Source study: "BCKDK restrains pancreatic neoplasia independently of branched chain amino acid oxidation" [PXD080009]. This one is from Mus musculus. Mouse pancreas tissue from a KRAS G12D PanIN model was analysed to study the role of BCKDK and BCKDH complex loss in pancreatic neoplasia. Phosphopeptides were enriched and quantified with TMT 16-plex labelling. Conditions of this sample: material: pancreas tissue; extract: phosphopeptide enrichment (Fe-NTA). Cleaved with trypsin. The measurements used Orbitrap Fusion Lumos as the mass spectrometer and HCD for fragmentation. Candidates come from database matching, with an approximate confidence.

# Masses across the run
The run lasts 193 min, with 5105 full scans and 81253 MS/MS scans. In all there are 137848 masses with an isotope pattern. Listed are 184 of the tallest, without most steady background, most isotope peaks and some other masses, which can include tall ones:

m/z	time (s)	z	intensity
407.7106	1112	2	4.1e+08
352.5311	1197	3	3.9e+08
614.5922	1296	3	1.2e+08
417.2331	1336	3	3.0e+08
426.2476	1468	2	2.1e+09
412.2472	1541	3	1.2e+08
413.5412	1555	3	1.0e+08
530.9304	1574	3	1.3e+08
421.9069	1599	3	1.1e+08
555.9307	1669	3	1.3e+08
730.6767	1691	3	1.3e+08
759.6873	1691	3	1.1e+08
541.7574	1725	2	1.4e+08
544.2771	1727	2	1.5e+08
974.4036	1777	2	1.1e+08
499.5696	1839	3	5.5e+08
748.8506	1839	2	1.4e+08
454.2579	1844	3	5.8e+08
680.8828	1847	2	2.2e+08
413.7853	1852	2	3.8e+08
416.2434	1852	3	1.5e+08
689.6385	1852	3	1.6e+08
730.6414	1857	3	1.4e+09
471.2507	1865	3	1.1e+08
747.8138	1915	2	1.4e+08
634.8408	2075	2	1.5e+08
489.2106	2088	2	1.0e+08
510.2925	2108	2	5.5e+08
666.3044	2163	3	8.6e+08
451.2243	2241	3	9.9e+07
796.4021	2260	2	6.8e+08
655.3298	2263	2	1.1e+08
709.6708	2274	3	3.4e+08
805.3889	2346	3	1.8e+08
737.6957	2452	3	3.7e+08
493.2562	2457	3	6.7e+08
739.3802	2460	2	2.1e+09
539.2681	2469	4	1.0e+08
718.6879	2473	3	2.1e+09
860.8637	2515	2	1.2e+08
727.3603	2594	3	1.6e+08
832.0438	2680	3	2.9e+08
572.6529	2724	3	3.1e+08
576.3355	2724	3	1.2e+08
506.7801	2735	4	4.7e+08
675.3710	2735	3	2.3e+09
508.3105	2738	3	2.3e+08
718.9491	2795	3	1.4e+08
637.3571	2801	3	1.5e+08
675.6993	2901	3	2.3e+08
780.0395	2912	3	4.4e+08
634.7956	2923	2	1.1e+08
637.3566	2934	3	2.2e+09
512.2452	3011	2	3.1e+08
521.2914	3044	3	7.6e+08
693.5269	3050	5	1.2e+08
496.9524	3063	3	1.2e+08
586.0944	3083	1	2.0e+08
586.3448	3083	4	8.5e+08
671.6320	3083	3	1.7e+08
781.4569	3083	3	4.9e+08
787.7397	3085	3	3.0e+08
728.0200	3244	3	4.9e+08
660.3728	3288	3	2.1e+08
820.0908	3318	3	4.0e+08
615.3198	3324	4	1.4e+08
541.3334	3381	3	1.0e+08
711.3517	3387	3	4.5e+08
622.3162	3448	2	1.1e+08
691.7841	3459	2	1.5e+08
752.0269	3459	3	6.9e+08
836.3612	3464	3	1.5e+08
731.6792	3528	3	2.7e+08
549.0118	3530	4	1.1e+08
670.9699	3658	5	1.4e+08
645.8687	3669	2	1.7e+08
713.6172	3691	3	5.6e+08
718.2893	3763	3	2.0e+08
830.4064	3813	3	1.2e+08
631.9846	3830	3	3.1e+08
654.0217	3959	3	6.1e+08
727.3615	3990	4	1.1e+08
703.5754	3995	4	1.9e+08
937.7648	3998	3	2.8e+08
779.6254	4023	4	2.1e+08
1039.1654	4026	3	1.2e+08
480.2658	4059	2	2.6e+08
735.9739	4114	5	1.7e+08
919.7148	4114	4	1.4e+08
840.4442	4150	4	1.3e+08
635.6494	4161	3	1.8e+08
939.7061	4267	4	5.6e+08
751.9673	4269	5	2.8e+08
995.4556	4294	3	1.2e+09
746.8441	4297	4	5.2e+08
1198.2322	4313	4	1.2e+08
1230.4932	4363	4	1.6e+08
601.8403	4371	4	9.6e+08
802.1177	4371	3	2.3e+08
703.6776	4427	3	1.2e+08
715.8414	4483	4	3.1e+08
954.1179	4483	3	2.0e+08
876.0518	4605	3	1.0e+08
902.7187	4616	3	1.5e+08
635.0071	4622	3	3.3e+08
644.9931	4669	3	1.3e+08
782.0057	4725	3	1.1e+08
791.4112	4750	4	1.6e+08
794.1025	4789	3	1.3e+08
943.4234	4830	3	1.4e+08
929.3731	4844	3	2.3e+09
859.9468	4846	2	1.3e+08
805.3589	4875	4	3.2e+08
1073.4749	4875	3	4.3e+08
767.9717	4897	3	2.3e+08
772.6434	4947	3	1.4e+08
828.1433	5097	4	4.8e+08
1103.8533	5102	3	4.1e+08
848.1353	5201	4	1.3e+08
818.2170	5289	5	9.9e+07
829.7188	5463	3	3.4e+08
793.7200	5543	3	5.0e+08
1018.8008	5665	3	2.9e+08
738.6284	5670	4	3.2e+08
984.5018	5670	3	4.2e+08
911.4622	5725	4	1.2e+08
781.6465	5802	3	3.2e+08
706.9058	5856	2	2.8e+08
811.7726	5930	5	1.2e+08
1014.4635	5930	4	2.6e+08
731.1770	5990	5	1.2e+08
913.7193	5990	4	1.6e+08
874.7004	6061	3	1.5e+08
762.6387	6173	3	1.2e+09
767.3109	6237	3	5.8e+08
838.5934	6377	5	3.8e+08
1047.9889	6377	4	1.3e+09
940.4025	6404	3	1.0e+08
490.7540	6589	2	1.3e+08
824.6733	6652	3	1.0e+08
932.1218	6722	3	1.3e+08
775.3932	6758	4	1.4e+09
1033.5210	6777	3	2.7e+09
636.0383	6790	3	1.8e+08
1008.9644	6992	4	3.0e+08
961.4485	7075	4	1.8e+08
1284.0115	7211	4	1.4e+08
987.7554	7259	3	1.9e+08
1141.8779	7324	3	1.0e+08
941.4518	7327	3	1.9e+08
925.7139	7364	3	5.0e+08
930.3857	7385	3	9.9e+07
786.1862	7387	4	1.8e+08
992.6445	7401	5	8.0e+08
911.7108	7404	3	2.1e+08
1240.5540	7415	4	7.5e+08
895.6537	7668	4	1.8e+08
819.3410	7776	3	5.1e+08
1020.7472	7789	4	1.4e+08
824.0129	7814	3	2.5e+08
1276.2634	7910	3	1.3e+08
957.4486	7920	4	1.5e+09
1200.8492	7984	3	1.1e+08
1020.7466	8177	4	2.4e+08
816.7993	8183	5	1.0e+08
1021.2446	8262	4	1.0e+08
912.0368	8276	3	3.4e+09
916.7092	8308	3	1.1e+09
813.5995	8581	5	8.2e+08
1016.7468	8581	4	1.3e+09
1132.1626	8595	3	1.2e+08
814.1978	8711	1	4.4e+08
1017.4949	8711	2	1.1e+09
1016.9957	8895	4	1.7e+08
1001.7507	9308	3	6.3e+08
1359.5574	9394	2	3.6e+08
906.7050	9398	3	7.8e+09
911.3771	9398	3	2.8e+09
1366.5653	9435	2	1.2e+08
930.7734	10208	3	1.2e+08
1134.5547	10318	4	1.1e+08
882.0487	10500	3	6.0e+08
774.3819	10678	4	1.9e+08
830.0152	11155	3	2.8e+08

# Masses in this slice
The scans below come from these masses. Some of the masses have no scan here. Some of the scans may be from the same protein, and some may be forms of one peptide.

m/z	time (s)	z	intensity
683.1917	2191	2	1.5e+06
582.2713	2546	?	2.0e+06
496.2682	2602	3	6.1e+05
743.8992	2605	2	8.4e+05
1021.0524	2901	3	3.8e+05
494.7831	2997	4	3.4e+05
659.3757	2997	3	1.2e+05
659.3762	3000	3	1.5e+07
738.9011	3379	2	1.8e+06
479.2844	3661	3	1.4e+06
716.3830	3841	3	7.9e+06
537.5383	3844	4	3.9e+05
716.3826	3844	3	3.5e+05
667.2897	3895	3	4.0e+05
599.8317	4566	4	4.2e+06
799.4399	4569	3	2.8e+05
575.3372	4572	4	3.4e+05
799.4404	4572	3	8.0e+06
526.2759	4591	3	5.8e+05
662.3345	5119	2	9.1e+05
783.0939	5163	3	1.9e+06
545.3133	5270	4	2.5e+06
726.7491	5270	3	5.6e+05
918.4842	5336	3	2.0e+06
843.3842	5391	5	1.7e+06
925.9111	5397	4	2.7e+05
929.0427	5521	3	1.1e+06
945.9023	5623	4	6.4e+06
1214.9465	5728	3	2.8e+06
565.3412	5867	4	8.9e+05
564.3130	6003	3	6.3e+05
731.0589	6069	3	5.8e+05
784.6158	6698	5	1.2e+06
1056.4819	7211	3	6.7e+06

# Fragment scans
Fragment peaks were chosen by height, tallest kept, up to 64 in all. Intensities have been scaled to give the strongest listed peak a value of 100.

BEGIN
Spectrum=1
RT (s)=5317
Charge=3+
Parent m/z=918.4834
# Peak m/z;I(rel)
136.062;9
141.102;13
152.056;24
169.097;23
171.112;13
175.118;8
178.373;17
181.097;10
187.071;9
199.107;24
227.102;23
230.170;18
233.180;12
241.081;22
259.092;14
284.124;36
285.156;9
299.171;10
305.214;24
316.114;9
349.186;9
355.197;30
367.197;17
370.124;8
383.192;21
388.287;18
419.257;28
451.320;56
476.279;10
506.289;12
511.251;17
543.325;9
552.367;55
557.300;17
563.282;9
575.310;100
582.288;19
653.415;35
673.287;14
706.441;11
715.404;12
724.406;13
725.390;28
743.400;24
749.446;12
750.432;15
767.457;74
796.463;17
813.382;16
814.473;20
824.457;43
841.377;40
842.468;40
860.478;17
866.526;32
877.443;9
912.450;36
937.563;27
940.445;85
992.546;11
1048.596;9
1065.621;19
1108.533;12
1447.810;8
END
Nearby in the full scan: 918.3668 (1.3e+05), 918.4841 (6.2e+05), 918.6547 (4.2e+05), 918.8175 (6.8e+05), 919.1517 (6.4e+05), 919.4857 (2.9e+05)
Suggested sequence: (tmtpro)-NSS(ph)PAVPAPTPEGVQAVNTTK(tmtpro)
Estimated probability: 98%
Lower-ranked matches: none in contention
Protein: Treacle protein (Tcof1, O08784)
Assigned peaks: 451.320 = y1, 552.367 = y2, 653.415 = y3, 767.457 = y4, 866.526 = y5, 937.563 = y6, 1065.621 = y7, 1447.810 = y11, 724.406 = y11++, 992.546 = y17++, 419.257 = b1, 506.289 = b2, 673.287 = b3, 841.377 = b5, 940.445 = b6, 1108.533 = b8, 749.446 = y4-H2O, 750.432 = y4-NH3, 1048.596 = y7-NH3, 715.404 = y11-H2O++, 575.310 = b3-H3PO4, 743.400 = b5-H3PO4, 842.468 = b6-H3PO4, 813.382 = a5, 912.450 = a6, 141.102 = internal PA-CO, 169.097 = internal PA, 171.112 = internal AV, 181.097 = internal PT-H2O, 187.071 = internal EG, 199.107 = internal PT, 227.102 = internal PE, 284.124 = internal PEG, 285.156 = internal GVQ, 299.171 = internal VQA, 367.197 = internal PAPT, 383.192 = internal PEGV, 511.251 = internal PEGVQ, 582.288 = internal PEGVQA, 305.214 = intact tag

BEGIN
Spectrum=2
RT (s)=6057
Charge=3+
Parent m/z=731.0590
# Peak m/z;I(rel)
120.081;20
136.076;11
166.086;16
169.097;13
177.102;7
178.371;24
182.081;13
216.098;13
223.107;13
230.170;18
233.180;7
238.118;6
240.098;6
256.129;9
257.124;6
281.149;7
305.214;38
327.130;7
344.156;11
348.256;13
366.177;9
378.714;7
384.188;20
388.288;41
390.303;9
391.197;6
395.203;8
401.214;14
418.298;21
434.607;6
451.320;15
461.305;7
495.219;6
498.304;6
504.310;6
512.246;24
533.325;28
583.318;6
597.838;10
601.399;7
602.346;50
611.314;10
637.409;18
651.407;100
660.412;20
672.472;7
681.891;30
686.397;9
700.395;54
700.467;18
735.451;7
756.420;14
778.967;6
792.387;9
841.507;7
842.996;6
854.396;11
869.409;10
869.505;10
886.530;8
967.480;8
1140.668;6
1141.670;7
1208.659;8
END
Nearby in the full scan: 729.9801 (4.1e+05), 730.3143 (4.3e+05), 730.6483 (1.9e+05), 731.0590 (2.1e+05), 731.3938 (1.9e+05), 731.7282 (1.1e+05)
Suggested sequence: (tmtpro)-IDS(ph)PGLK(tmtpro)PASQQVY
Estimated probability: 99%
Lower-ranked matches: none in contention
Protein: a variant or close relative of Tight junction protein 1 (Tjp1, P39447)
Assigned peaks: 182.081 = y1, 281.149 = y2, 792.387 = y7, 418.298 = b1, 533.325 = b2, 854.396 = b5, 967.480 = b6, 700.395 = b7++, 391.197 = y3-H2O, 602.346 = b3-H3PO4, 756.420 = b5-H3PO4, 869.505 = b6-H3PO4, 651.407 = b7-H3PO4++, 735.451 = b9-H3PO4++, 778.967 = b10-H3PO4++, 842.996 = b11-H3PO4++, 390.303 = a1, 238.118 = internal PAS-H2O, 256.129 = internal PAS, 344.156 = internal SQQ, 384.188 = internal PASQ, 512.246 = internal PASQQ, 601.399 = internal K(tmtpro)PA, 611.314 = internal PASQQV, 700.467 = internal PGLK(tmtpro), 136.076 = immonium Y, 305.214 = intact tag

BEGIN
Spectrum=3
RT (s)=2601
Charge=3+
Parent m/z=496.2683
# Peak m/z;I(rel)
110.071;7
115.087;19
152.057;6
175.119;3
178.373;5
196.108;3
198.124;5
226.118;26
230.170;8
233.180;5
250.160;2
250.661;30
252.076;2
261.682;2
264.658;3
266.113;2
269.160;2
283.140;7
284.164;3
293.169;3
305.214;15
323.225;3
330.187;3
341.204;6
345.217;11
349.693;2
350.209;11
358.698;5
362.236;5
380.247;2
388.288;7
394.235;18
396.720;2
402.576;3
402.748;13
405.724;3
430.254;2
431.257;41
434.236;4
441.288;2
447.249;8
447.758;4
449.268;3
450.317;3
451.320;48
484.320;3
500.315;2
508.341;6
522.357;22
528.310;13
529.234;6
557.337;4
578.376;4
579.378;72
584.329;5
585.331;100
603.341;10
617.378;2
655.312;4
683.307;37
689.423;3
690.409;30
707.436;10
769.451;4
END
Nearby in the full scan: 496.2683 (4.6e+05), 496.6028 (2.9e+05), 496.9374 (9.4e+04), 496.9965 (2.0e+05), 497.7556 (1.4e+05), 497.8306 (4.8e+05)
Suggested sequence: (tmtpro)-GS(ph)PGPQGAK(tmtpro)
Estimated probability: 99%
Lower-ranked matches: none in contention
Protein: Treacle protein (Tcof1, O08784)
Assigned peaks: 451.320 = y1, 522.357 = y2, 261.682 = y2++, 579.378 = y3, 707.436 = y4, 402.748 = y5++, 431.257 = y6++, 362.236 = b1, 529.234 = b2, 683.307 = b4, 689.423 = y4-H2O, 690.409 = y4-NH3, 394.235 = y5-NH3++, 528.310 = b3-H3PO4, 585.331 = b4-H3PO4, 655.312 = a4, 198.124 = internal PQ-CO, 226.118 = internal PQ, 283.140 = internal GPQ, 305.214 = intact tag

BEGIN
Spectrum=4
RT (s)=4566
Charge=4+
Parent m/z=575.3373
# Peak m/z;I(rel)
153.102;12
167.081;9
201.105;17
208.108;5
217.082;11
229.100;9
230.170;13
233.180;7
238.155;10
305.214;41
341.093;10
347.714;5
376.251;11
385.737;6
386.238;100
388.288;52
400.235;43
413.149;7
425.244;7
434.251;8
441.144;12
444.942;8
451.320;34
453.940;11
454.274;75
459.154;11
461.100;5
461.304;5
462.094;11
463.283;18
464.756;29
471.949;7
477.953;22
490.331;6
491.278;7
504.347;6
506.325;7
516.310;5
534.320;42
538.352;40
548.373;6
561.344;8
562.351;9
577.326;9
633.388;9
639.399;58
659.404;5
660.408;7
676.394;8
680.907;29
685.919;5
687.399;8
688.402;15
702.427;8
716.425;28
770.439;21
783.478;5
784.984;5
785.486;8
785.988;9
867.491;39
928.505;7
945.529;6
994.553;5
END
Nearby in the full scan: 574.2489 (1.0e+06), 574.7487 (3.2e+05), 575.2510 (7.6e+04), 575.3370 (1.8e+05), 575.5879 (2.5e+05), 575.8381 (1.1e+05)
Suggested sequence: (tmtpro)-ASAVS(-h2o)PEK(tmtpro)APMTSK(tmtpro)
Estimated probability: 80%
Lower-ranked matches: (tmtpro)-ASAVSPE(-h2o)K(tmtpro)APMTSK(tmtpro), 10%
Too few site-determining ions to place the modification firmly.
Protein: Treacle protein (Tcof1, O08784)
Assigned peaks, taking the likeliest candidate: 451.320 = y1, 538.352 = y2, 639.399 = y3, 770.439 = y4, 867.491 = y5, 434.251 = y5++, 685.919 = y7++, 376.251 = b1, 463.283 = b2, 534.320 = b3, 633.388 = b4, 928.505 = b7, 680.907 = b8++, 716.425 = b9++, 425.244 = y5-H2O++, 516.310 = b3-H2O, 506.325 = a3, 659.404 = internal PEK(tmtpro), 305.214 = intact tag

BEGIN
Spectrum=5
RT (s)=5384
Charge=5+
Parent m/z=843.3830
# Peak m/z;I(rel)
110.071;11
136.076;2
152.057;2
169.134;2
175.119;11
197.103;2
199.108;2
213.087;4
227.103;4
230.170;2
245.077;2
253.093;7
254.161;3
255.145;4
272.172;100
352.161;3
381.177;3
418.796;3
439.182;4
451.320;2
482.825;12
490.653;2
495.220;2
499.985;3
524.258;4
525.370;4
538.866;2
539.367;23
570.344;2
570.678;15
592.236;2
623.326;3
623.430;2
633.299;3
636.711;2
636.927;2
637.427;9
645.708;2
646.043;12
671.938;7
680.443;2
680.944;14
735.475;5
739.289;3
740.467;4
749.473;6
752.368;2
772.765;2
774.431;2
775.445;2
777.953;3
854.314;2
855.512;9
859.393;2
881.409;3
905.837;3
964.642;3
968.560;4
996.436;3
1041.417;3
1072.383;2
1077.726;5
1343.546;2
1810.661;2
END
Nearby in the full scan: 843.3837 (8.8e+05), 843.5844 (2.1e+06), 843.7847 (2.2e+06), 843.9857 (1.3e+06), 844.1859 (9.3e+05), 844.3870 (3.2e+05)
Suggested sequence: (tmtpro)-K(tmtpro)VQIPVSHPDPEPVS(ph)DNEDDS(ph)YDEEVHDPR
Estimated probability: 95%
Lower-ranked matches: none in contention
Protein: Tight junction protein 1 (Tjp1, P39447)
Assigned peaks: 175.119 = y1, 272.172 = y2, 524.258 = y4, 623.326 = y5, 752.368 = y6, 881.409 = y7, 996.436 = y8, 418.796 = b2++, 964.642 = b3, 482.825 = b3++, 1077.726 = b4, 539.367 = b4++, 637.427 = b6++, 680.944 = b7++, 749.473 = b8++, 499.985 = b8+++, 855.512 = b10++, 570.678 = b10+++, 968.560 = b12++, 646.043 = b12+++, 254.161 = y2-H2O, 255.145 = y2-NH3, 1343.546 = y11-H3PO4, 671.938 = b7-H2O++, 740.467 = b8-H2O++, 199.108 = internal PE-CO, 213.087 = internal PD, 227.103 = internal PE, 245.077 = internal ED, 253.093 = internal HD, 352.161 = internal VHD, 439.182 = internal PDPE, 495.220 = internal EEVH, 633.299 = internal PVSHPD, 110.071 = immonium H, 136.076 = immonium Y

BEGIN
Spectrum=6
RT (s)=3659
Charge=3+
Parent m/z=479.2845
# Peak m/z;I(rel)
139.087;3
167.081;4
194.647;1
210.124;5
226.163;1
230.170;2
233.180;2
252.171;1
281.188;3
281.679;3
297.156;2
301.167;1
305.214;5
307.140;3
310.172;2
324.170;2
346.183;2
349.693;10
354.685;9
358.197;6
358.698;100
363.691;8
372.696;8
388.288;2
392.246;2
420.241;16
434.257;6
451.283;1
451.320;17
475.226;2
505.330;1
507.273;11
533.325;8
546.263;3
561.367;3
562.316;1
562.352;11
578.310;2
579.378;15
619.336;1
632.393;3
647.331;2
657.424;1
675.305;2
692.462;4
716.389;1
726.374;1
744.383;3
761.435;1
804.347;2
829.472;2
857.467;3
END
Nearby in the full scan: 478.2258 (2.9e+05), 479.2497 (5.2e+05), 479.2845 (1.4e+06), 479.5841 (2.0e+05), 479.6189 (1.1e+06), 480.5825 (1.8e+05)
Suggested sequence: (tmtpro)-DSAS(-h2o)PIQK(tmtpro)
Estimated probability: 90%
Lower-ranked matches: none in contention
Protein: Treacle protein (Tcof1, O08784)
Assigned peaks: 451.320 = y1, 226.163 = y1++, 579.378 = y2, 692.462 = y3, 420.241 = b1, 507.273 = b2, 578.310 = b3, 647.331 = b4, 744.383 = b5, 857.467 = b6, 561.367 = y2-H2O, 562.352 = y2-NH3, 281.679 = y2-NH3++, 726.374 = b5-H2O, 392.246 = a1, 619.336 = a4, 716.389 = a5, 829.472 = a6, 305.214 = intact tag

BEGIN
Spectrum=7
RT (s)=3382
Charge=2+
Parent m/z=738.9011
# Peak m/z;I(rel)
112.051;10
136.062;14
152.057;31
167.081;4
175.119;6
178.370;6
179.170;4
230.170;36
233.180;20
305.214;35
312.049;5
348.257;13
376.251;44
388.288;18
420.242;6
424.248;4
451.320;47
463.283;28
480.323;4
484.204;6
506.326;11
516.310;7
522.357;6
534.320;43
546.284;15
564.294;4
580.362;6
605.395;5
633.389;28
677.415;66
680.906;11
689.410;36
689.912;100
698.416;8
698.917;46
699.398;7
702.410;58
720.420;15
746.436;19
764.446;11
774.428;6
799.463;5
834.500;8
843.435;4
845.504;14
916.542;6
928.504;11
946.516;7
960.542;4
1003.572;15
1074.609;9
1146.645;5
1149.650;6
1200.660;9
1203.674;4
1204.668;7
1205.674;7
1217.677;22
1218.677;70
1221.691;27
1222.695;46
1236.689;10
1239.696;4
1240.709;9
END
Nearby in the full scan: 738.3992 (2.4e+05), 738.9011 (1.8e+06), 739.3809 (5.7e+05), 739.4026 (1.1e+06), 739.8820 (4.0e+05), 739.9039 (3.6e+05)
Suggested sequence: (tmtpro)-ASAVS(ph)PEK(tmtpro)
Estimated probability: 99%
Lower-ranked matches: none in contention
Protein: Treacle protein (Tcof1, O08784)
Assigned peaks: 451.320 = y1, 580.362 = y2, 677.415 = y3, 376.251 = b1, 463.283 = b2, 534.320 = b3, 633.389 = b4, 746.436 = y4-H3PO4, 845.504 = y5-H3PO4, 916.542 = y6-H3PO4, 1003.572 = y7-H3PO4, 516.310 = b3-H2O, 702.410 = b5-H3PO4, 799.463 = b6-H3PO4, 928.504 = b7-H3PO4, 348.257 = a1, 506.326 = a3, 605.395 = a4, 689.912 = parent-H3PO4++, 305.214 = intact tag

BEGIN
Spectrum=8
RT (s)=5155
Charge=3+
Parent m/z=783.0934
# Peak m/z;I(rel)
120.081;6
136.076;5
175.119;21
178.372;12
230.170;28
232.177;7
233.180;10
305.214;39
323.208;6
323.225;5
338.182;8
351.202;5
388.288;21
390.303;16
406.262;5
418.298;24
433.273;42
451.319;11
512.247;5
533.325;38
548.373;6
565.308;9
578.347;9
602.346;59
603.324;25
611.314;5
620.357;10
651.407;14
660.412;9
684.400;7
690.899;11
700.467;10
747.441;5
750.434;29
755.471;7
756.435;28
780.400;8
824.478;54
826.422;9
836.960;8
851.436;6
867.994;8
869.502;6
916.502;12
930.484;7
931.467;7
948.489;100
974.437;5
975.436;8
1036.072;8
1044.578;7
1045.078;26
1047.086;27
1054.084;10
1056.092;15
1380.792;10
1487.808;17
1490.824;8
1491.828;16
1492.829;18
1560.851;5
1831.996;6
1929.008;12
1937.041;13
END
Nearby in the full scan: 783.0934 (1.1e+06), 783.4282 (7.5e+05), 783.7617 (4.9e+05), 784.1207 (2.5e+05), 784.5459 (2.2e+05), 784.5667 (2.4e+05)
Relative to scan 2, the neutral mass is about 156.10 Da heavier. Recurring here: scan 2's b1 and b2. Shifted by that mass: scan 2's y1 to 338.182 (y2 here), y7 to 948.489 (y8 here).
Suggested sequence: (tmtpro)-IDS(ph)PGLK(tmtpro)PASQQVYR
Estimated probability: 99%
Lower-ranked matches: none in contention
Protein: a variant or close relative of Tight junction protein 1 (Tjp1, P39447)
Assigned peaks: 175.119 = y1, 338.182 = y2, 565.308 = y4, 780.400 = y6, 851.436 = y7, 948.489 = y8, 1380.792 = y9, 690.899 = y9++, 747.441 = y10++, 824.478 = y12++, 418.298 = b1, 533.325 = b2, 930.484 = y8-H2O, 931.467 = y8-NH3, 1831.996 = y14-H3PO4, 916.502 = y14-H3PO4++, 602.346 = b3-H3PO4, 869.502 = b6-H3PO4, 651.407 = b7-H3PO4++, 390.303 = a1, 750.434 = parent-H3PO4+++, 512.247 = internal PASQQ, 611.314 = internal PASQQV, 700.467 = internal PGLK(tmtpro), 136.076 = immonium Y, 305.214 = intact tag

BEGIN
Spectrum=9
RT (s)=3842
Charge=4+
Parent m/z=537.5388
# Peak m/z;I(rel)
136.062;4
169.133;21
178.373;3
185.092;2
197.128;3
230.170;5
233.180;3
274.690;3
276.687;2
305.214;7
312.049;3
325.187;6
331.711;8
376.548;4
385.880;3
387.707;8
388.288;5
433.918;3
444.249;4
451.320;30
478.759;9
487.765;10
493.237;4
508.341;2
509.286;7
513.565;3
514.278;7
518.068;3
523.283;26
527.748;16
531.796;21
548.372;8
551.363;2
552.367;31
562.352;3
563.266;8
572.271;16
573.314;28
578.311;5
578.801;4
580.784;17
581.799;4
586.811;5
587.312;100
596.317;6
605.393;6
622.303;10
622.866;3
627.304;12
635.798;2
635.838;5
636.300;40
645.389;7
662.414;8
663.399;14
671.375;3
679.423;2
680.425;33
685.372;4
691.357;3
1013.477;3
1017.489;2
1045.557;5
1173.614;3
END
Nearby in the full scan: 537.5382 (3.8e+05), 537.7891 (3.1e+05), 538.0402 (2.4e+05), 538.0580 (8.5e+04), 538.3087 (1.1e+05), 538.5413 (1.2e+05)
Suggested sequence: (tmtpro)-S(ph)REDLSAQPVQTK(tmtpro)
Estimated probability: 99%
Lower-ranked matches: none in contention
Protein: Tight junction protein 1 (Tjp1, P39447)
Assigned peaks: 451.320 = y1, 552.367 = y2, 276.687 = y2++, 680.425 = y3, 493.237 = b5++, 572.271 = b7++, 636.300 = b8++, 662.414 = y3-H2O, 663.399 = y3-NH3, 331.711 = y3-H2O++, 387.707 = b4-H3PO4++, 444.249 = b5-H3PO4++, 487.765 = b6-H3PO4++, 527.748 = b6-H2O++, 1045.557 = b7-H3PO4, 523.283 = b7-H3PO4++, 563.266 = b7-H2O++, 1173.614 = b8-H3PO4, 587.312 = b8-H3PO4++, 635.838 = b9-H3PO4++, 685.372 = b10-H3PO4++, 169.133 = internal PV-CO, 197.128 = internal PV, 325.187 = internal QPV, 305.214 = intact tag

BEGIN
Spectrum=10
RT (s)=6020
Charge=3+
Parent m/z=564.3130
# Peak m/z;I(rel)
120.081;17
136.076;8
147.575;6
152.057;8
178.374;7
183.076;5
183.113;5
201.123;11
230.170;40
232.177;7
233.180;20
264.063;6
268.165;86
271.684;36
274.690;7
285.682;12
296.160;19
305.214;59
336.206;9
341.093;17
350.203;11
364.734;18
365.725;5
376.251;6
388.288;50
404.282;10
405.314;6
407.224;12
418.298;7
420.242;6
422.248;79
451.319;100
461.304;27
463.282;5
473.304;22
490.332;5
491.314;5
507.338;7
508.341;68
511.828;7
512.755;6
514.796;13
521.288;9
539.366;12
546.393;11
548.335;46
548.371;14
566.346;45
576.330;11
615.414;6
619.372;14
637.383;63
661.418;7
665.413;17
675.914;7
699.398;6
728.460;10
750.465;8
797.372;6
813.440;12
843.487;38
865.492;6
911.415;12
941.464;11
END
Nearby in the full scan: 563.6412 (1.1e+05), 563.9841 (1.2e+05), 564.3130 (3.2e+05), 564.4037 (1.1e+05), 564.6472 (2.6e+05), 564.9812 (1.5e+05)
Suggested sequence: (ac)-AS(ph)LK(tmtpro)DLEGK(tmtpro)
Estimated probability: 99%
Lower-ranked matches: none in contention
Protein: Fatty acid-binding protein 5 (Fabp5, Q05816)
Assigned peaks: 451.319 = y1, 508.341 = y2, 637.383 = y3, 750.465 = y4, 865.492 = y5, 941.464 = b5, 490.332 = y2-H2O, 491.314 = y2-NH3, 619.372 = y3-H2O, 183.076 = b2-H3PO4, 296.160 = b3-H3PO4, 728.460 = b4-H3PO4, 364.734 = b4-H3PO4++, 843.487 = b5-H3PO4, 422.248 = b5-H3PO4++, 661.418 = internal LK(tmtpro)D, 305.214 = intact tag

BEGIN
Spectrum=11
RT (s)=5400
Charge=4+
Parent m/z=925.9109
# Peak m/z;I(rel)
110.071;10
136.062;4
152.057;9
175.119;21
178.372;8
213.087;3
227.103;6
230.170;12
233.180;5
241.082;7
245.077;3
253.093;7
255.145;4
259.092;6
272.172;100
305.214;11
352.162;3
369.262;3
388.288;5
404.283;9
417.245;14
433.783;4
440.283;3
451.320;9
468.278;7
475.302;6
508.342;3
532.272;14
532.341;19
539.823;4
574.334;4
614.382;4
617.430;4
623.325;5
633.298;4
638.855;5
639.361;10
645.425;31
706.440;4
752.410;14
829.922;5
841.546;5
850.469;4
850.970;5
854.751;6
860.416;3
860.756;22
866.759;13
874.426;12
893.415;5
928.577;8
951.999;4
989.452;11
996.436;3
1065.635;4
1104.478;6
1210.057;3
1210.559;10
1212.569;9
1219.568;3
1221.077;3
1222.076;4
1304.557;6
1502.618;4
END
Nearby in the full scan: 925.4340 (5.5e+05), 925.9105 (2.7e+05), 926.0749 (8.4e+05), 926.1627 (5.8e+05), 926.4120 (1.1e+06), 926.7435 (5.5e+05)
Against scan 5, the neutral mass is about 512.26 Da lighter. Shared peaks include that scan's y1, y2, y5 and y8.
Suggested sequence: (tmtpro)-VQIPVSHPDPEPVSDNEDDSY(ph)DEEVHDPR
Estimated probability: 50%
Lower-ranked matches: (tmtpro)-VQIPVSHPDPEPVS(ph)DNEDDSYDEEVHDPR, 20%; (tmtpro)-VQIPVSHPDPEPVSDNEDDS(ph)YDEEVHDPR, 15%
Too few site-determining ions to place the modification firmly.
Protein: Tight junction protein 1 (Tjp1, P39447)
Assigned peaks, taking the likeliest candidate: 175.119 = y1, 272.172 = y2, 623.325 = y5, 996.436 = y8, 404.283 = b1, 532.341 = b2, 645.425 = b3, 841.546 = b5, 928.577 = b6, 1065.635 = b7, 639.361 = b9++, 752.410 = b11++, 850.469 = b13++, 255.145 = y2-NH3, 617.430 = a3, 213.087 = internal PD, 227.103 = internal PE, 241.082 = internal EE-H2O, 245.077 = internal ED, 253.093 = internal HD, 259.092 = internal EE, 352.162 = internal VHD, 633.298 = internal PVSHPD, 110.071 = immonium H, 305.214 = intact tag, 850.970 = b13++ iso1

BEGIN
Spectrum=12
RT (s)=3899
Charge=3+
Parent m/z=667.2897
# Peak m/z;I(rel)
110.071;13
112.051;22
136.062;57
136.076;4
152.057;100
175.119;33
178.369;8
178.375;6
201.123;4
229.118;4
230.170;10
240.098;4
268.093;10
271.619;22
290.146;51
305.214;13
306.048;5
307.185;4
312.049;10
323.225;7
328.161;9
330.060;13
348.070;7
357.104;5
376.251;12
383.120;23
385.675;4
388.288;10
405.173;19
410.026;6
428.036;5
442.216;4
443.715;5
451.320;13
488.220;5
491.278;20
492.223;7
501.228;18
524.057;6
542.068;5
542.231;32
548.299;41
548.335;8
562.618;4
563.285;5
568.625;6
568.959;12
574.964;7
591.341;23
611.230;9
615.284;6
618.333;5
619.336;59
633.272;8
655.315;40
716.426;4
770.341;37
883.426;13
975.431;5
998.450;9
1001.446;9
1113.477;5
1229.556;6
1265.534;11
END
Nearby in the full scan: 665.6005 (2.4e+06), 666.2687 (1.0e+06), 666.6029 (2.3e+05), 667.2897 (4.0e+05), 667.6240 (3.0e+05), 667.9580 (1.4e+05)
Suggested sequence: (tmtpro)-ADGATS(ph)DDLDLHDDR
Estimated probability: 85%
Lower-ranked matches: (tmtpro)-ADGAT(ph)SDDLDLHDDR, 10%
Too few site-determining ions to place the modification firmly.
Protein: Tight junction protein 1 (Tjp1, P39447)
Assigned peaks, taking the likeliest candidate: 175.119 = y1, 290.146 = y2, 405.173 = y3, 542.231 = y4, 271.619 = y4++, 655.315 = y5, 328.161 = y5++, 770.341 = y6, 385.675 = y6++, 883.426 = y7, 442.216 = y7++, 998.450 = y8, 1113.477 = y9, 376.251 = b1, 491.278 = b2, 548.299 = b3, 619.336 = b4, 591.341 = a4, 201.123 = internal DL-CO, 229.118 = internal DL, 110.071 = immonium H, 305.214 = intact tag

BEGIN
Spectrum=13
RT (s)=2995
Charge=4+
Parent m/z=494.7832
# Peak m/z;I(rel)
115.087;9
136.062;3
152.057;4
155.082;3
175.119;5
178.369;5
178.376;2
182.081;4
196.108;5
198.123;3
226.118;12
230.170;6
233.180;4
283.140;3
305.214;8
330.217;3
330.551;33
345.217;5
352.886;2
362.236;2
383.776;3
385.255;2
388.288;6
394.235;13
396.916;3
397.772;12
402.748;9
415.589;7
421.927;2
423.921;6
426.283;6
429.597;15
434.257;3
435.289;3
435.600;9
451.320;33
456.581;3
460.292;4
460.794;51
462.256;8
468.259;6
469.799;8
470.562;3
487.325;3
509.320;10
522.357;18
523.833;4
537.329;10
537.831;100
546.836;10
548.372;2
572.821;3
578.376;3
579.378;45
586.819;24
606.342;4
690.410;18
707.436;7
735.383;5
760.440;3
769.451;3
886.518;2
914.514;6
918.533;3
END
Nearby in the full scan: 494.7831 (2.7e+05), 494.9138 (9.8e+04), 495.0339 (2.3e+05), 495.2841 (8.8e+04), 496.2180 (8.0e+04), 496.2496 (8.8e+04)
Relative to scan 3, the neutral mass is about 489.32 Da heavier. Shared peaks include that scan's b1, y1, y2, y3, y4 and y5++.
Suggested sequence: (tmtpro)-GK(tmtpro)GS(ph)PGPQGAK(tmtpro)
Estimated probability: 99%
Lower-ranked matches: none in contention
Protein: Treacle protein (Tcof1, O08784)
Assigned peaks: 451.320 = y1, 522.357 = y2, 579.378 = y3, 707.436 = y4, 402.748 = y5++, 362.236 = b1, 397.772 = b2++, 426.283 = b3++, 586.819 = b6++, 690.410 = y4-NH3, 394.235 = y5-NH3++, 460.794 = b4-H3PO4++, 509.320 = b5-H3PO4++, 537.831 = b6-H3PO4++, 155.082 = internal PG, 198.123 = internal PQ-CO, 226.118 = internal PQ, 283.140 = internal GPQ, 305.214 = intact tag

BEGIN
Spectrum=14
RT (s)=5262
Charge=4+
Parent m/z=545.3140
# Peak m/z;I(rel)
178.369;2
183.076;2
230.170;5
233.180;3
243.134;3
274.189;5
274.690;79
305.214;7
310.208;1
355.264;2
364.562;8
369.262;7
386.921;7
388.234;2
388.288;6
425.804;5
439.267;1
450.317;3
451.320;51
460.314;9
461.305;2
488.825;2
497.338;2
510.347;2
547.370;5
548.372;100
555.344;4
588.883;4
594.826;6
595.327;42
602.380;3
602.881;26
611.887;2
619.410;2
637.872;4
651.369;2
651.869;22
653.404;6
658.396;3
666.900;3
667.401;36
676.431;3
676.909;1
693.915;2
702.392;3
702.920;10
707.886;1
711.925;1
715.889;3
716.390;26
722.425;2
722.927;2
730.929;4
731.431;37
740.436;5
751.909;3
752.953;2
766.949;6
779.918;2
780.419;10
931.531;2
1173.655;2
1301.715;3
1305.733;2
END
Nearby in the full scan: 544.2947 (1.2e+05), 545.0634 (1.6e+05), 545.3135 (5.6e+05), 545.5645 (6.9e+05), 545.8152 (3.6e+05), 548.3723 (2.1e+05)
Suggested sequence: (tmtpro)-K(tmtpro)LS(ph)GDLEAGAPK(tmtpro)
Estimated probability: 99%
Lower-ranked matches: none in contention
Protein: Treacle protein (Tcof1, O08784)
Assigned peaks: 451.320 = y1, 548.372 = y2, 274.690 = y2++, 619.410 = y3, 310.208 = y3++, 676.431 = y4, 369.262 = b1++, 425.804 = b2++, 595.327 = b5++, 651.869 = b6++, 716.390 = b7++, 751.909 = b8++, 780.419 = b9++, 602.380 = y3-NH3, 460.314 = b3-H3PO4++, 488.825 = b4-H3PO4++, 602.881 = b6-H3PO4++, 667.401 = b7-H3PO4++, 702.920 = b8-H3PO4++, 731.431 = b9-H3PO4++, 766.949 = b10-H3PO4++, 243.134 = internal LE, 305.214 = intact tag

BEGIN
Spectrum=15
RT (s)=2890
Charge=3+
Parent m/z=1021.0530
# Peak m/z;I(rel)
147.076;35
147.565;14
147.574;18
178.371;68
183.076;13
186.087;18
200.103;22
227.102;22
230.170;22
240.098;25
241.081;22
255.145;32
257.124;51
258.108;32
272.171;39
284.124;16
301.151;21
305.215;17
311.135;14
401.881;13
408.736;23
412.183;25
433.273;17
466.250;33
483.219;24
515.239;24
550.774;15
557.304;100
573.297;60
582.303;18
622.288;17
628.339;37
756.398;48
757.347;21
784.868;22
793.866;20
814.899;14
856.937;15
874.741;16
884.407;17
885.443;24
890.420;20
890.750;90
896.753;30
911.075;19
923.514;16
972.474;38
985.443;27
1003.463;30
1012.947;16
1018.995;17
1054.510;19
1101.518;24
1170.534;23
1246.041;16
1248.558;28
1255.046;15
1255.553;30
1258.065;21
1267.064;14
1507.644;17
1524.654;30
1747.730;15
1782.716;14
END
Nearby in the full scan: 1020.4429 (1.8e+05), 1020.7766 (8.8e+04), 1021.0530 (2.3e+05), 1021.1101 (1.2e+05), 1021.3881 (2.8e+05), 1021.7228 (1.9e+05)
Suggested sequence: (tmtpro)-GTQRS(ph)DVDSS(ph)S(ph)ES(ph)ESEGAAPSTPR
Estimated probability: 30%
Lower-ranked matches: (tmtpro)-GTQRS(ph)DVDS(ph)SS(ph)ES(ph)ESEGAAPSTPR, 25%; (tmtpro)-GTQRS(ph)DVDS(ph)S(ph)SES(ph)ESEGAAPSTPR, 20%; (tmtpro)-GT(ph)QRSDVDSS(ph)S(ph)ES(ph)ESEGAAPSTPR, 5%; other, 20%
Too few site-determining ions to place the modification firmly.
Protein: Treacle protein (Tcof1, O08784), if the peptide is right
Assigned peaks, taking the likeliest candidate: 272.171 = y2, 557.304 = y5, 628.339 = y6, 756.398 = y8, 885.443 = y9, 972.474 = y10, 1101.518 = y11, 515.239 = b6++, 622.288 = b8++, 255.145 = y2-NH3, 1170.534 = y12-H3PO4, 408.736 = b5-H3PO4++, 466.250 = b6-H3PO4++, 573.297 = b8-H3PO4++, 200.103 = internal GAA, 240.098 = internal EGA-H2O, 258.108 = internal EGA, 305.215 = intact tag

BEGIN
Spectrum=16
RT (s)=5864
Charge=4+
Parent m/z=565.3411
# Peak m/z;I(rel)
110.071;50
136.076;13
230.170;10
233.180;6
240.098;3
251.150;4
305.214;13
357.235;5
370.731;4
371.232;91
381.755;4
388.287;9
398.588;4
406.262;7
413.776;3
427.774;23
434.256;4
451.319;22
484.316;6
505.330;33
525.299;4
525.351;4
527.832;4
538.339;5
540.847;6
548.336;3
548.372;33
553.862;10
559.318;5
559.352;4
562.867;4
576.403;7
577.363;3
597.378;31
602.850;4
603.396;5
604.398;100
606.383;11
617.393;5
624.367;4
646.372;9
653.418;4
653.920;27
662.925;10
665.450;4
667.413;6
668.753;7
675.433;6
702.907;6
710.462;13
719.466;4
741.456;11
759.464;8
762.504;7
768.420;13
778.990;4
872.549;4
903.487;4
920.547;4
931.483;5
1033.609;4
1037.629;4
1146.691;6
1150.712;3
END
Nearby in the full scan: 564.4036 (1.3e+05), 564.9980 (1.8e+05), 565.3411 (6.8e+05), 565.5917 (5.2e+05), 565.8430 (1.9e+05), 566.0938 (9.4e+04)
Suggested sequence: (tmtpro)-TVVHLLSGK(tmtpro)S(ph)PK(tmtpro)
Estimated probability: 99%
Lower-ranked matches: none in contention
Protein: Treacle protein (Tcof1, O08784)
Assigned peaks: 451.319 = y1, 548.372 = y2, 602.850 = y5++, 646.372 = y6++, 702.907 = y7++, 406.262 = b1, 505.330 = b2, 604.398 = b3, 741.456 = b4, 371.232 = b4++, 427.774 = b5++, 484.316 = b6++, 527.832 = b7++, 617.393 = y3-H3PO4, 525.351 = y4-H3PO4++, 553.862 = y5-H3PO4++, 597.378 = y6-H3PO4++, 653.920 = y7-H3PO4++, 710.462 = y8-H3PO4++, 778.990 = y9-H3PO4++, 576.403 = a3, 540.847 = parent-H3PO4++++, 251.150 = internal HL, 559.352 = internal SGK(tmtpro)-H2O, 577.363 = internal SGK(tmtpro), 110.071 = immonium H, 305.214 = intact tag

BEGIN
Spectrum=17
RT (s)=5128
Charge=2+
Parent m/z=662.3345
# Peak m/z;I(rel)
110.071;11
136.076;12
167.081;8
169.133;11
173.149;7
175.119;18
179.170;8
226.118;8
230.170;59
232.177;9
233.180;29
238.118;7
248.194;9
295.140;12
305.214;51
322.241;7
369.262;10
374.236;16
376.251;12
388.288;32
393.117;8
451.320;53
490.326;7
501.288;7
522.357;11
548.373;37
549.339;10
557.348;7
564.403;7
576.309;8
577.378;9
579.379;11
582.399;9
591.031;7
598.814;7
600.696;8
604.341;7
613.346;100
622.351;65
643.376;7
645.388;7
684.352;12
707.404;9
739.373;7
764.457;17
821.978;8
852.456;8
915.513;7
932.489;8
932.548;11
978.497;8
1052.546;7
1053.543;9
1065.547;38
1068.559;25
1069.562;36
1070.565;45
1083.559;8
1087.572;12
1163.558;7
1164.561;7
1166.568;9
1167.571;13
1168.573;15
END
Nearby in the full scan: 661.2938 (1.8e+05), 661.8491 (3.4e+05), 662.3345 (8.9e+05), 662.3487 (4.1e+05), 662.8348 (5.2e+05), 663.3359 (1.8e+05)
Suggested sequence: (tmtpro)-S(ph)LYGLGSSR
Estimated probability: 90%
Lower-ranked matches: none in contention
Protein: Keratin, type II cytoskeletal 7 (Krt7, Q9DCV7) (or a close relative)
Assigned peaks: 175.119 = y1, 576.309 = y6, 739.373 = y7, 852.456 = y8, 501.288 = y5-H2O, 707.404 = b4-H3PO4, 613.346 = parent-H3PO4++, 136.076 = immonium Y, 305.214 = intact tag

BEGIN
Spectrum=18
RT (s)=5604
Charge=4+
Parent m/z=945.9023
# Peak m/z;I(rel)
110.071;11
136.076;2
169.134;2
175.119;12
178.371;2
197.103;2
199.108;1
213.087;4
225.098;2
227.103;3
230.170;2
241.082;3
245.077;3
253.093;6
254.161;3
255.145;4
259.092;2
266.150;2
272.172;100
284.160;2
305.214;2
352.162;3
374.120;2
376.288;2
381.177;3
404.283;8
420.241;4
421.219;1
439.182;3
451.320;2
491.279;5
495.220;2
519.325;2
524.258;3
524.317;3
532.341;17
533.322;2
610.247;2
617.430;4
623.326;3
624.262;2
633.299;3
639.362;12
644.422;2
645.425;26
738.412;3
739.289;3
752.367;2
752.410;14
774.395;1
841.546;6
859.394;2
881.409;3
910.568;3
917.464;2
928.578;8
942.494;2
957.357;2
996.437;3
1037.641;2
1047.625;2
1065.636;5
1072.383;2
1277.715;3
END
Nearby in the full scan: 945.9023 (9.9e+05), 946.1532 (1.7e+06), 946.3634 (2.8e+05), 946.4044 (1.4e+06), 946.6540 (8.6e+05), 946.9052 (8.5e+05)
Against scan 5, this peptide measures about 432.30 Da lighter. Recurring here: that scan's y1, y2, y4, y5, y6, y7 and y8. Moved by the same mass, divided by the ion's charge: that scan's b3 to 532.341 (b2 here), b4 to 645.425 (b3 here), b8++ to 533.322 (b7++ here), b10++ to 639.362 (b9++ here), b12++ to 752.410 (b11++ here).
Suggested sequence: (tmtpro)-VQIPVSHPDPEPVS(ph)DNEDDS(ph)YDEEVHDPR
Estimated probability: 55%
Lower-ranked matches: (tmtpro)-VQIPVSHPDPEPVS(ph)DNEDDSY(ph)DEEVHDPR, 35%; (tmtpro)-VQIPVSHPDPEPVSDNEDDS(ph)Y(ph)DEEVHDPR, 5%
Too few site-determining ions to place the modification firmly.
Protein: Tight junction protein 1 (Tjp1, P39447)
Assigned peaks, taking the likeliest candidate: 175.119 = y1, 272.172 = y2, 524.258 = y4, 623.326 = y5, 752.367 = y6, 881.409 = y7, 996.437 = y8, 404.283 = b1, 532.341 = b2, 645.425 = b3, 841.546 = b5, 928.578 = b6, 1065.636 = b7, 533.322 = b7++, 1277.715 = b9, 639.362 = b9++, 752.410 = b11++, 254.161 = y2-H2O, 255.145 = y2-NH3, 910.568 = b6-H2O, 1047.625 = b7-H2O, 524.317 = b7-H2O++, 942.494 = b15-H3PO4++, 376.288 = a1, 617.430 = a3, 1037.641 = a7, 197.103 = internal SH-CO, 199.108 = internal PE-CO, 213.087 = internal PD, 225.098 = internal SH, 227.103 = internal PE, 241.082 = internal EE-H2O, 245.077 = internal ED, 253.093 = internal HD, 259.092 = internal EE, 266.150 = internal PVS-H2O, 284.160 = internal PVS, 352.162 = internal VHD, 374.120 = internal DEE, 421.219 = internal PVSH, 439.182 = internal PDPE, 495.220 = internal EEVH, 633.299 = internal PVSHPD, 110.071 = immonium H, 136.076 = immonium Y, 305.214 = intact tag

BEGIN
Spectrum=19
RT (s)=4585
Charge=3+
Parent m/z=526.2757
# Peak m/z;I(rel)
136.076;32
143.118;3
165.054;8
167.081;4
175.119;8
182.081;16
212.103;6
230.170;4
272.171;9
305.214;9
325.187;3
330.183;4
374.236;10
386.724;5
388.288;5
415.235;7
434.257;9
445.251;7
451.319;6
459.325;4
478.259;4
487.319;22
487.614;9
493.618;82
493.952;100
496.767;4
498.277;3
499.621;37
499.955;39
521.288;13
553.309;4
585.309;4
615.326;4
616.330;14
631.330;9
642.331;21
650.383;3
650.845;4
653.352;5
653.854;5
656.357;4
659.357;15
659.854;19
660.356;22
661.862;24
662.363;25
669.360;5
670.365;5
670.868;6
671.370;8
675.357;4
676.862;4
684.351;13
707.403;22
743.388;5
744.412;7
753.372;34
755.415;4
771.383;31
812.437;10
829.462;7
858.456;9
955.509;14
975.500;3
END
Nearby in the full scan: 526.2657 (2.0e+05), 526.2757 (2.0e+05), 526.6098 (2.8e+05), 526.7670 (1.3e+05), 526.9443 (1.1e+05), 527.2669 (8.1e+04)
Suggested sequence: (tmtpro)-S(ph)LYGLGSSRPR
Estimated probability: 99%
Lower-ranked matches: none in contention
Protein: Keratin, type II cytoskeletal 7 (Krt7, Q9DCV7) (or a close relative)
Assigned peaks: 175.119 = y1, 272.171 = y2, 659.357 = y6, 330.183 = y6++, 386.724 = y7++, 829.462 = y8, 415.235 = y8++, 496.767 = y9++, 553.309 = y10++, 498.277 = y4-NH3, 585.309 = y5-NH3, 642.331 = y6-NH3, 755.415 = y7-NH3, 812.437 = y8-NH3, 487.319 = b2-H3PO4, 650.383 = b3-H3PO4, 707.403 = b4-H3PO4, 493.618 = parent-H3PO4+++, 136.076 = immonium Y, 305.214 = intact tag, 493.952 = parent-H3PO4+++ iso1

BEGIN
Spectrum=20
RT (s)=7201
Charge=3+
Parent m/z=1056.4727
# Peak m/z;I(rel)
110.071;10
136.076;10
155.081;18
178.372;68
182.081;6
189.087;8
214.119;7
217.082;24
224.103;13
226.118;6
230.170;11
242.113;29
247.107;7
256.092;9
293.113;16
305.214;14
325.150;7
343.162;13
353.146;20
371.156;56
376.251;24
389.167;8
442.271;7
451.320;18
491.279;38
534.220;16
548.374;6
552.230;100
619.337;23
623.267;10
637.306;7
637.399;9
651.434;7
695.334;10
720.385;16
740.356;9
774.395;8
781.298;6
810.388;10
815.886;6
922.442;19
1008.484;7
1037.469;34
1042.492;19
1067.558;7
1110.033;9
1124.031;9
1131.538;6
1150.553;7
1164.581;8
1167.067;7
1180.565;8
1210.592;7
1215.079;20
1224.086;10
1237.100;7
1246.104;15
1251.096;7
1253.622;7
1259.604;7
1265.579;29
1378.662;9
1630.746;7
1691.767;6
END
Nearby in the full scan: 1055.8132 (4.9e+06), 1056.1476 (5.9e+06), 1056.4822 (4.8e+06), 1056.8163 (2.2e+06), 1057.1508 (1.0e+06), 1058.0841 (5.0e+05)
Relative to scan 12, this peptide measures about 1167.55 Da heavier. Shared peaks include scan 12's b1, b2 and b4.
Suggested sequence: (tmtpro)-ADGATSDDLDLHDDRLS(ph)YLSAPGSEY
Estimated probability: 99%
Lower-ranked matches: none in contention
Protein: Tight junction protein 1 (Tjp1, P39447)
Assigned peaks: 182.081 = y1, 552.230 = y5, 623.267 = y6, 376.251 = b1, 491.279 = b2, 619.337 = b4, 720.385 = b5, 922.442 = b7, 1037.469 = b8, 1150.553 = b9, 1265.579 = b10, 1378.662 = b11, 1630.746 = b13, 815.886 = b13++, 293.113 = y2-H2O, 534.220 = y5-H2O, 1691.767 = y15-H3PO4, 1042.492 = b17-H3PO4++, 1124.031 = b18-H3PO4++, 1180.565 = b19-H3PO4++, 1224.086 = b20-H3PO4++, 1259.604 = b21-H3PO4++, 155.081 = internal PG, 189.087 = internal TS, 217.082 = internal SE, 224.103 = internal PGS-H2O, 226.118 = internal APG, 242.113 = internal PGS, 371.156 = internal PGSE, 110.071 = immonium H, 136.076 = immonium Y, 305.214 = intact tag

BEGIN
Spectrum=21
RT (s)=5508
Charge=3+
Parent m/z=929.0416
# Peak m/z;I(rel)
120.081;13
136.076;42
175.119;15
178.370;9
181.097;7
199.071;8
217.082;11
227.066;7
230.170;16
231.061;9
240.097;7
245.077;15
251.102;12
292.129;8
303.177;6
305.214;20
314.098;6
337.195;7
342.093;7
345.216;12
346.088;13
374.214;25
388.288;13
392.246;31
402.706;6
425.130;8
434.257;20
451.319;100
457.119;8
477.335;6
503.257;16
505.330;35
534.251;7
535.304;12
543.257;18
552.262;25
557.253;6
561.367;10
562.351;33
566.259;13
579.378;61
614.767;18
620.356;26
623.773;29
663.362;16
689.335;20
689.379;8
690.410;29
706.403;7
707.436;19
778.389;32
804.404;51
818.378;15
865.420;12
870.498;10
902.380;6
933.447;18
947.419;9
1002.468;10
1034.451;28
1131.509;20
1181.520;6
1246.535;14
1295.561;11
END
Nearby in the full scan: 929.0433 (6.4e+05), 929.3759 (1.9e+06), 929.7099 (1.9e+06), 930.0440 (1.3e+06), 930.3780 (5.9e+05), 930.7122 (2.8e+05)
Suggested sequence: (tmtpro)-ETQDSGS(ph)GNDDGGFSEEWEAQR
Estimated probability: 90%
Lower-ranked matches: (tmtpro)-ETQDS(ph)GSGNDDGGFSEEWEAQR, 10%
Too few site-determining ions to place the modification firmly.
Protein: Presenilin-1 (Psen1, P49769)
Assigned peaks, taking the likeliest candidate: 175.119 = y1, 303.177 = y2, 374.214 = y3, 503.257 = y4, 689.335 = y5, 818.378 = y6, 947.419 = y7, 1034.451 = y8, 1181.520 = y9, 1295.561 = y11, 434.257 = b1, 535.304 = b2, 663.362 = b3, 778.389 = b4, 865.420 = b5, 292.129 = internal GFS, 120.081 = immonium F, 305.214 = intact tag

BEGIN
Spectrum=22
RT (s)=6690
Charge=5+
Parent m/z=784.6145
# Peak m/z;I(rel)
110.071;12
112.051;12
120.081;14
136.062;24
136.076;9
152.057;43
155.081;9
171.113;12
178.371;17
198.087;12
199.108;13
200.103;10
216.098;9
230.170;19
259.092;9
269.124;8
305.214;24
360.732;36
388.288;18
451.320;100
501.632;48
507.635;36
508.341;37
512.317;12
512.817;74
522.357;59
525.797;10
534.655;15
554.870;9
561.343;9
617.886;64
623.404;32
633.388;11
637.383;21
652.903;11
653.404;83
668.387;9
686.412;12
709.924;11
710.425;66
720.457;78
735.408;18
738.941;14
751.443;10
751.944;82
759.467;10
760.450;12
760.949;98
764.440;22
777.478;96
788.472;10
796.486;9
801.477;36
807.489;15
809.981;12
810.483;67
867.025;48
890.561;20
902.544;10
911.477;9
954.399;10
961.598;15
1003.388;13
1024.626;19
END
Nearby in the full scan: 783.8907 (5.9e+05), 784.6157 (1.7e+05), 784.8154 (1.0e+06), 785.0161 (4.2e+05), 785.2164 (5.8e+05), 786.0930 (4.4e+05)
Suggested sequence: (tmtpro)-K(tmtpro)SAEPLANTVLAS(ph)ETEEEGNAQALGPTAK(tmtpro)
Estimated probability: 60%
Lower-ranked matches: (tmtpro)-K(tmtpro)SAEPLANTVLASET(ph)EEEGNAQALGPTAK(tmtpro), 35%
Too few site-determining ions to place the modification firmly.
Protein: Treacle protein (Tcof1, O08784)
Assigned peaks, taking the likeliest candidate: 451.320 = y1, 522.357 = y2, 623.404 = y3, 720.457 = y4, 360.732 = y4++, 777.478 = y5, 890.561 = y6, 961.598 = y7, 1024.626 = b4, 512.817 = b4++, 561.343 = b5++, 617.886 = b6++, 653.404 = b7++, 710.425 = b8++, 760.949 = b9++, 810.483 = b10++, 867.025 = b11++, 902.544 = b12++, 759.467 = y5-H2O, 760.450 = y5-NH3, 751.944 = b9-H2O++, 801.477 = b10-H2O++, 155.081 = internal GP, 171.113 = internal LG, 198.087 = internal NT-H2O, 199.108 = internal PT, 200.103 = internal AQ, 216.098 = internal NT, 259.092 = internal EE, 305.214 = intact tag

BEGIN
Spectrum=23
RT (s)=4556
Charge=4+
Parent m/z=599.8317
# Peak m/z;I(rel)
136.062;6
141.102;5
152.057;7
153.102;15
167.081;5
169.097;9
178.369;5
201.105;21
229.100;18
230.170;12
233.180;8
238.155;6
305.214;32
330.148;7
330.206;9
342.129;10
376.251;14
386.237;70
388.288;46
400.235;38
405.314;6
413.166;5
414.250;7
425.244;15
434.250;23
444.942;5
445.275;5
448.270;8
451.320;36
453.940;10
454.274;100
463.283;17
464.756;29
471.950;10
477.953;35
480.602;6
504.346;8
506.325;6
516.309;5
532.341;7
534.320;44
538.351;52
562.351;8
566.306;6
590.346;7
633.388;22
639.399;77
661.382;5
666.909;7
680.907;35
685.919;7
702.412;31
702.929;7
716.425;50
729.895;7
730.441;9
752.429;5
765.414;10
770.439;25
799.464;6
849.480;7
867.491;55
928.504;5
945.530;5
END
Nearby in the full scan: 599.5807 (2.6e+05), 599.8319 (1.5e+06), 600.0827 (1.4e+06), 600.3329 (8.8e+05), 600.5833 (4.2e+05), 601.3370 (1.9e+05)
Compared with scan 7, this peptide measures about 919.51 Da heavier. Shared peaks include that scan's b1, b2, b3, b4 and y1.
Suggested sequence: (tmtpro)-ASAVS(ph)PEK(tmtpro)APMTSK(tmtpro)
Estimated probability: 99%
Lower-ranked matches: none in contention
Protein: Treacle protein (Tcof1, O08784)
Assigned peaks: 451.320 = y1, 538.351 = y2, 639.399 = y3, 770.439 = y4, 867.491 = y5, 434.250 = y5++, 685.919 = y7++, 376.251 = b1, 463.283 = b2, 534.320 = b3, 633.388 = b4, 729.895 = b8++, 765.414 = b9++, 752.429 = y4-H2O, 849.480 = y5-H2O, 425.244 = y5-H2O++, 445.275 = b2-H2O, 516.309 = b3-H2O, 702.412 = b5-H3PO4, 799.464 = b6-H3PO4, 928.504 = b7-H3PO4, 680.907 = b8-H3PO4++, 716.425 = b9-H3PO4++, 506.325 = a3, 141.102 = internal AP-CO, 169.097 = internal AP, 201.105 = internal PM-CO, 229.100 = internal PM, 330.148 = internal PMT, 504.346 = internal K(tmtpro)A, 562.351 = internal EK(tmtpro), 730.441 = internal PEK(tmtpro)A, 305.214 = intact tag

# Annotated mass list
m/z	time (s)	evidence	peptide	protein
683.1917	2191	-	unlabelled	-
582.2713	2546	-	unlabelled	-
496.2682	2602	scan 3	(tmtpro)-GS(ph)PGPQGAK(tmtpro)	Tcof1
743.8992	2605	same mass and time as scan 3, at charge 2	(tmtpro)-GS(ph)PGPQGAK(tmtpro)	Tcof1
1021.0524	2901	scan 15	(tmtpro)-GTQRS(ph)DVDSS(ph)S(ph)ES(ph)ESEGAAPSTPR (only a guess)	Tcof1, if the peptide is right
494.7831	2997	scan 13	(tmtpro)-GK(tmtpro)GS(ph)PGPQGAK(tmtpro)	Tcof1
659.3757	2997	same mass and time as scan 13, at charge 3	(tmtpro)-GK(tmtpro)GS(ph)PGPQGAK(tmtpro)	Tcof1
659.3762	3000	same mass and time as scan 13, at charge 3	(tmtpro)-GK(tmtpro)GS(ph)PGPQGAK(tmtpro)	Tcof1
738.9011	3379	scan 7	(tmtpro)-ASAVS(ph)PEK(tmtpro)	Tcof1
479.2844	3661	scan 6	(tmtpro)-DSAS(-h2o)PIQK(tmtpro)	Tcof1
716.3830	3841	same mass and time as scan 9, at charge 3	(tmtpro)-S(ph)REDLSAQPVQTK(tmtpro)	Tjp1
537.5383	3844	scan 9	(tmtpro)-S(ph)REDLSAQPVQTK(tmtpro)	Tjp1
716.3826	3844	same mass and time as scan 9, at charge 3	(tmtpro)-S(ph)REDLSAQPVQTK(tmtpro)	Tjp1
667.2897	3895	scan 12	(tmtpro)-ADGATS(ph)DDLDLHDDR (site uncertain)	Tjp1
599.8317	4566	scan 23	(tmtpro)-ASAVS(ph)PEK(tmtpro)APMTSK(tmtpro)	Tcof1
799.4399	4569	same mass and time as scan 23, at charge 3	(tmtpro)-ASAVS(ph)PEK(tmtpro)APMTSK(tmtpro)	Tcof1
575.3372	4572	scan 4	(tmtpro)-ASAVS(-h2o)PEK(tmtpro)APMTSK(tmtpro) (site uncertain)	Tcof1
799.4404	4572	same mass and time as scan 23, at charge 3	(tmtpro)-ASAVS(ph)PEK(tmtpro)APMTSK(tmtpro)	Tcof1
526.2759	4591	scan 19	(tmtpro)-S(ph)LYGLGSSRPR	Krt7 (or a close relative)
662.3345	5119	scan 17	(tmtpro)-S(ph)LYGLGSSR	Krt7 (or a close relative)
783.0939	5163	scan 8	(tmtpro)-IDS(ph)PGLK(tmtpro)PASQQVYR	a variant or close relative of Tjp1
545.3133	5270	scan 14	(tmtpro)-K(tmtpro)LS(ph)GDLEAGAPK(tmtpro)	Tcof1
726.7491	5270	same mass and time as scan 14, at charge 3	(tmtpro)-K(tmtpro)LS(ph)GDLEAGAPK(tmtpro)	Tcof1
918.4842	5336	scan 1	(tmtpro)-NSS(ph)PAVPAPTPEGVQAVNTTK(tmtpro)	Tcof1
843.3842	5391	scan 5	(tmtpro)-K(tmtpro)VQIPVSHPDPEPVS(ph)DNEDDS(ph)YDEEVHDPR	Tjp1
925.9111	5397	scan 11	(tmtpro)-VQIPVSHPDPEPVSDNEDDSY(ph)DEEVHDPR (site uncertain)	Tjp1
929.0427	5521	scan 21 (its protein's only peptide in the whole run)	(tmtpro)-ETQDSGS(ph)GNDDGGFSEEWEAQR (site uncertain)	Psen1 (rests on one peptide)
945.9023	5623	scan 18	(tmtpro)-VQIPVSHPDPEPVS(ph)DNEDDS(ph)YDEEVHDPR (site uncertain)	Tjp1
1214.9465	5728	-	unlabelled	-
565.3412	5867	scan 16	(tmtpro)-TVVHLLSGK(tmtpro)S(ph)PK(tmtpro)	Tcof1
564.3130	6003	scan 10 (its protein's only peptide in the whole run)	(ac)-AS(ph)LK(tmtpro)DLEGK(tmtpro)	Fabp5 (rests on one peptide)
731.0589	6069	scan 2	(tmtpro)-IDS(ph)PGLK(tmtpro)PASQQVY	a variant or close relative of Tjp1
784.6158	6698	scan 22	(tmtpro)-K(tmtpro)SAEPLANTVLAS(ph)ETEEEGNAQALGPTAK(tmtpro) (site uncertain)	Tcof1
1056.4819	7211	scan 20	(tmtpro)-ADGATSDDLDLHDDRLS(ph)YLSAPGSEY	Tjp1

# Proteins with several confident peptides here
- Scans 1, 3, 4, 6, 7, 13, 14, 16, 22 and 23: 9 peptides of Treacle protein (Tcof1, O08784). These scans cover residues 145-185, 851-871, 1189-1200, 1212-1225, 1239-1249 and 1300-1307 of its 1320 residues. Scan 15 may belong here too.
- Scans 2, 5, 8, 9, 11, 12, 18 and 20: 7 peptides of Tight junction protein 1 (Tjp1, P39447) or of its close relatives.
- Scans 17 and 19: 2 peptides of Keratin, type II cytoskeletal 7 (Krt7, Q9DCV7). These scans cover residues 32-42 of its 457 residues.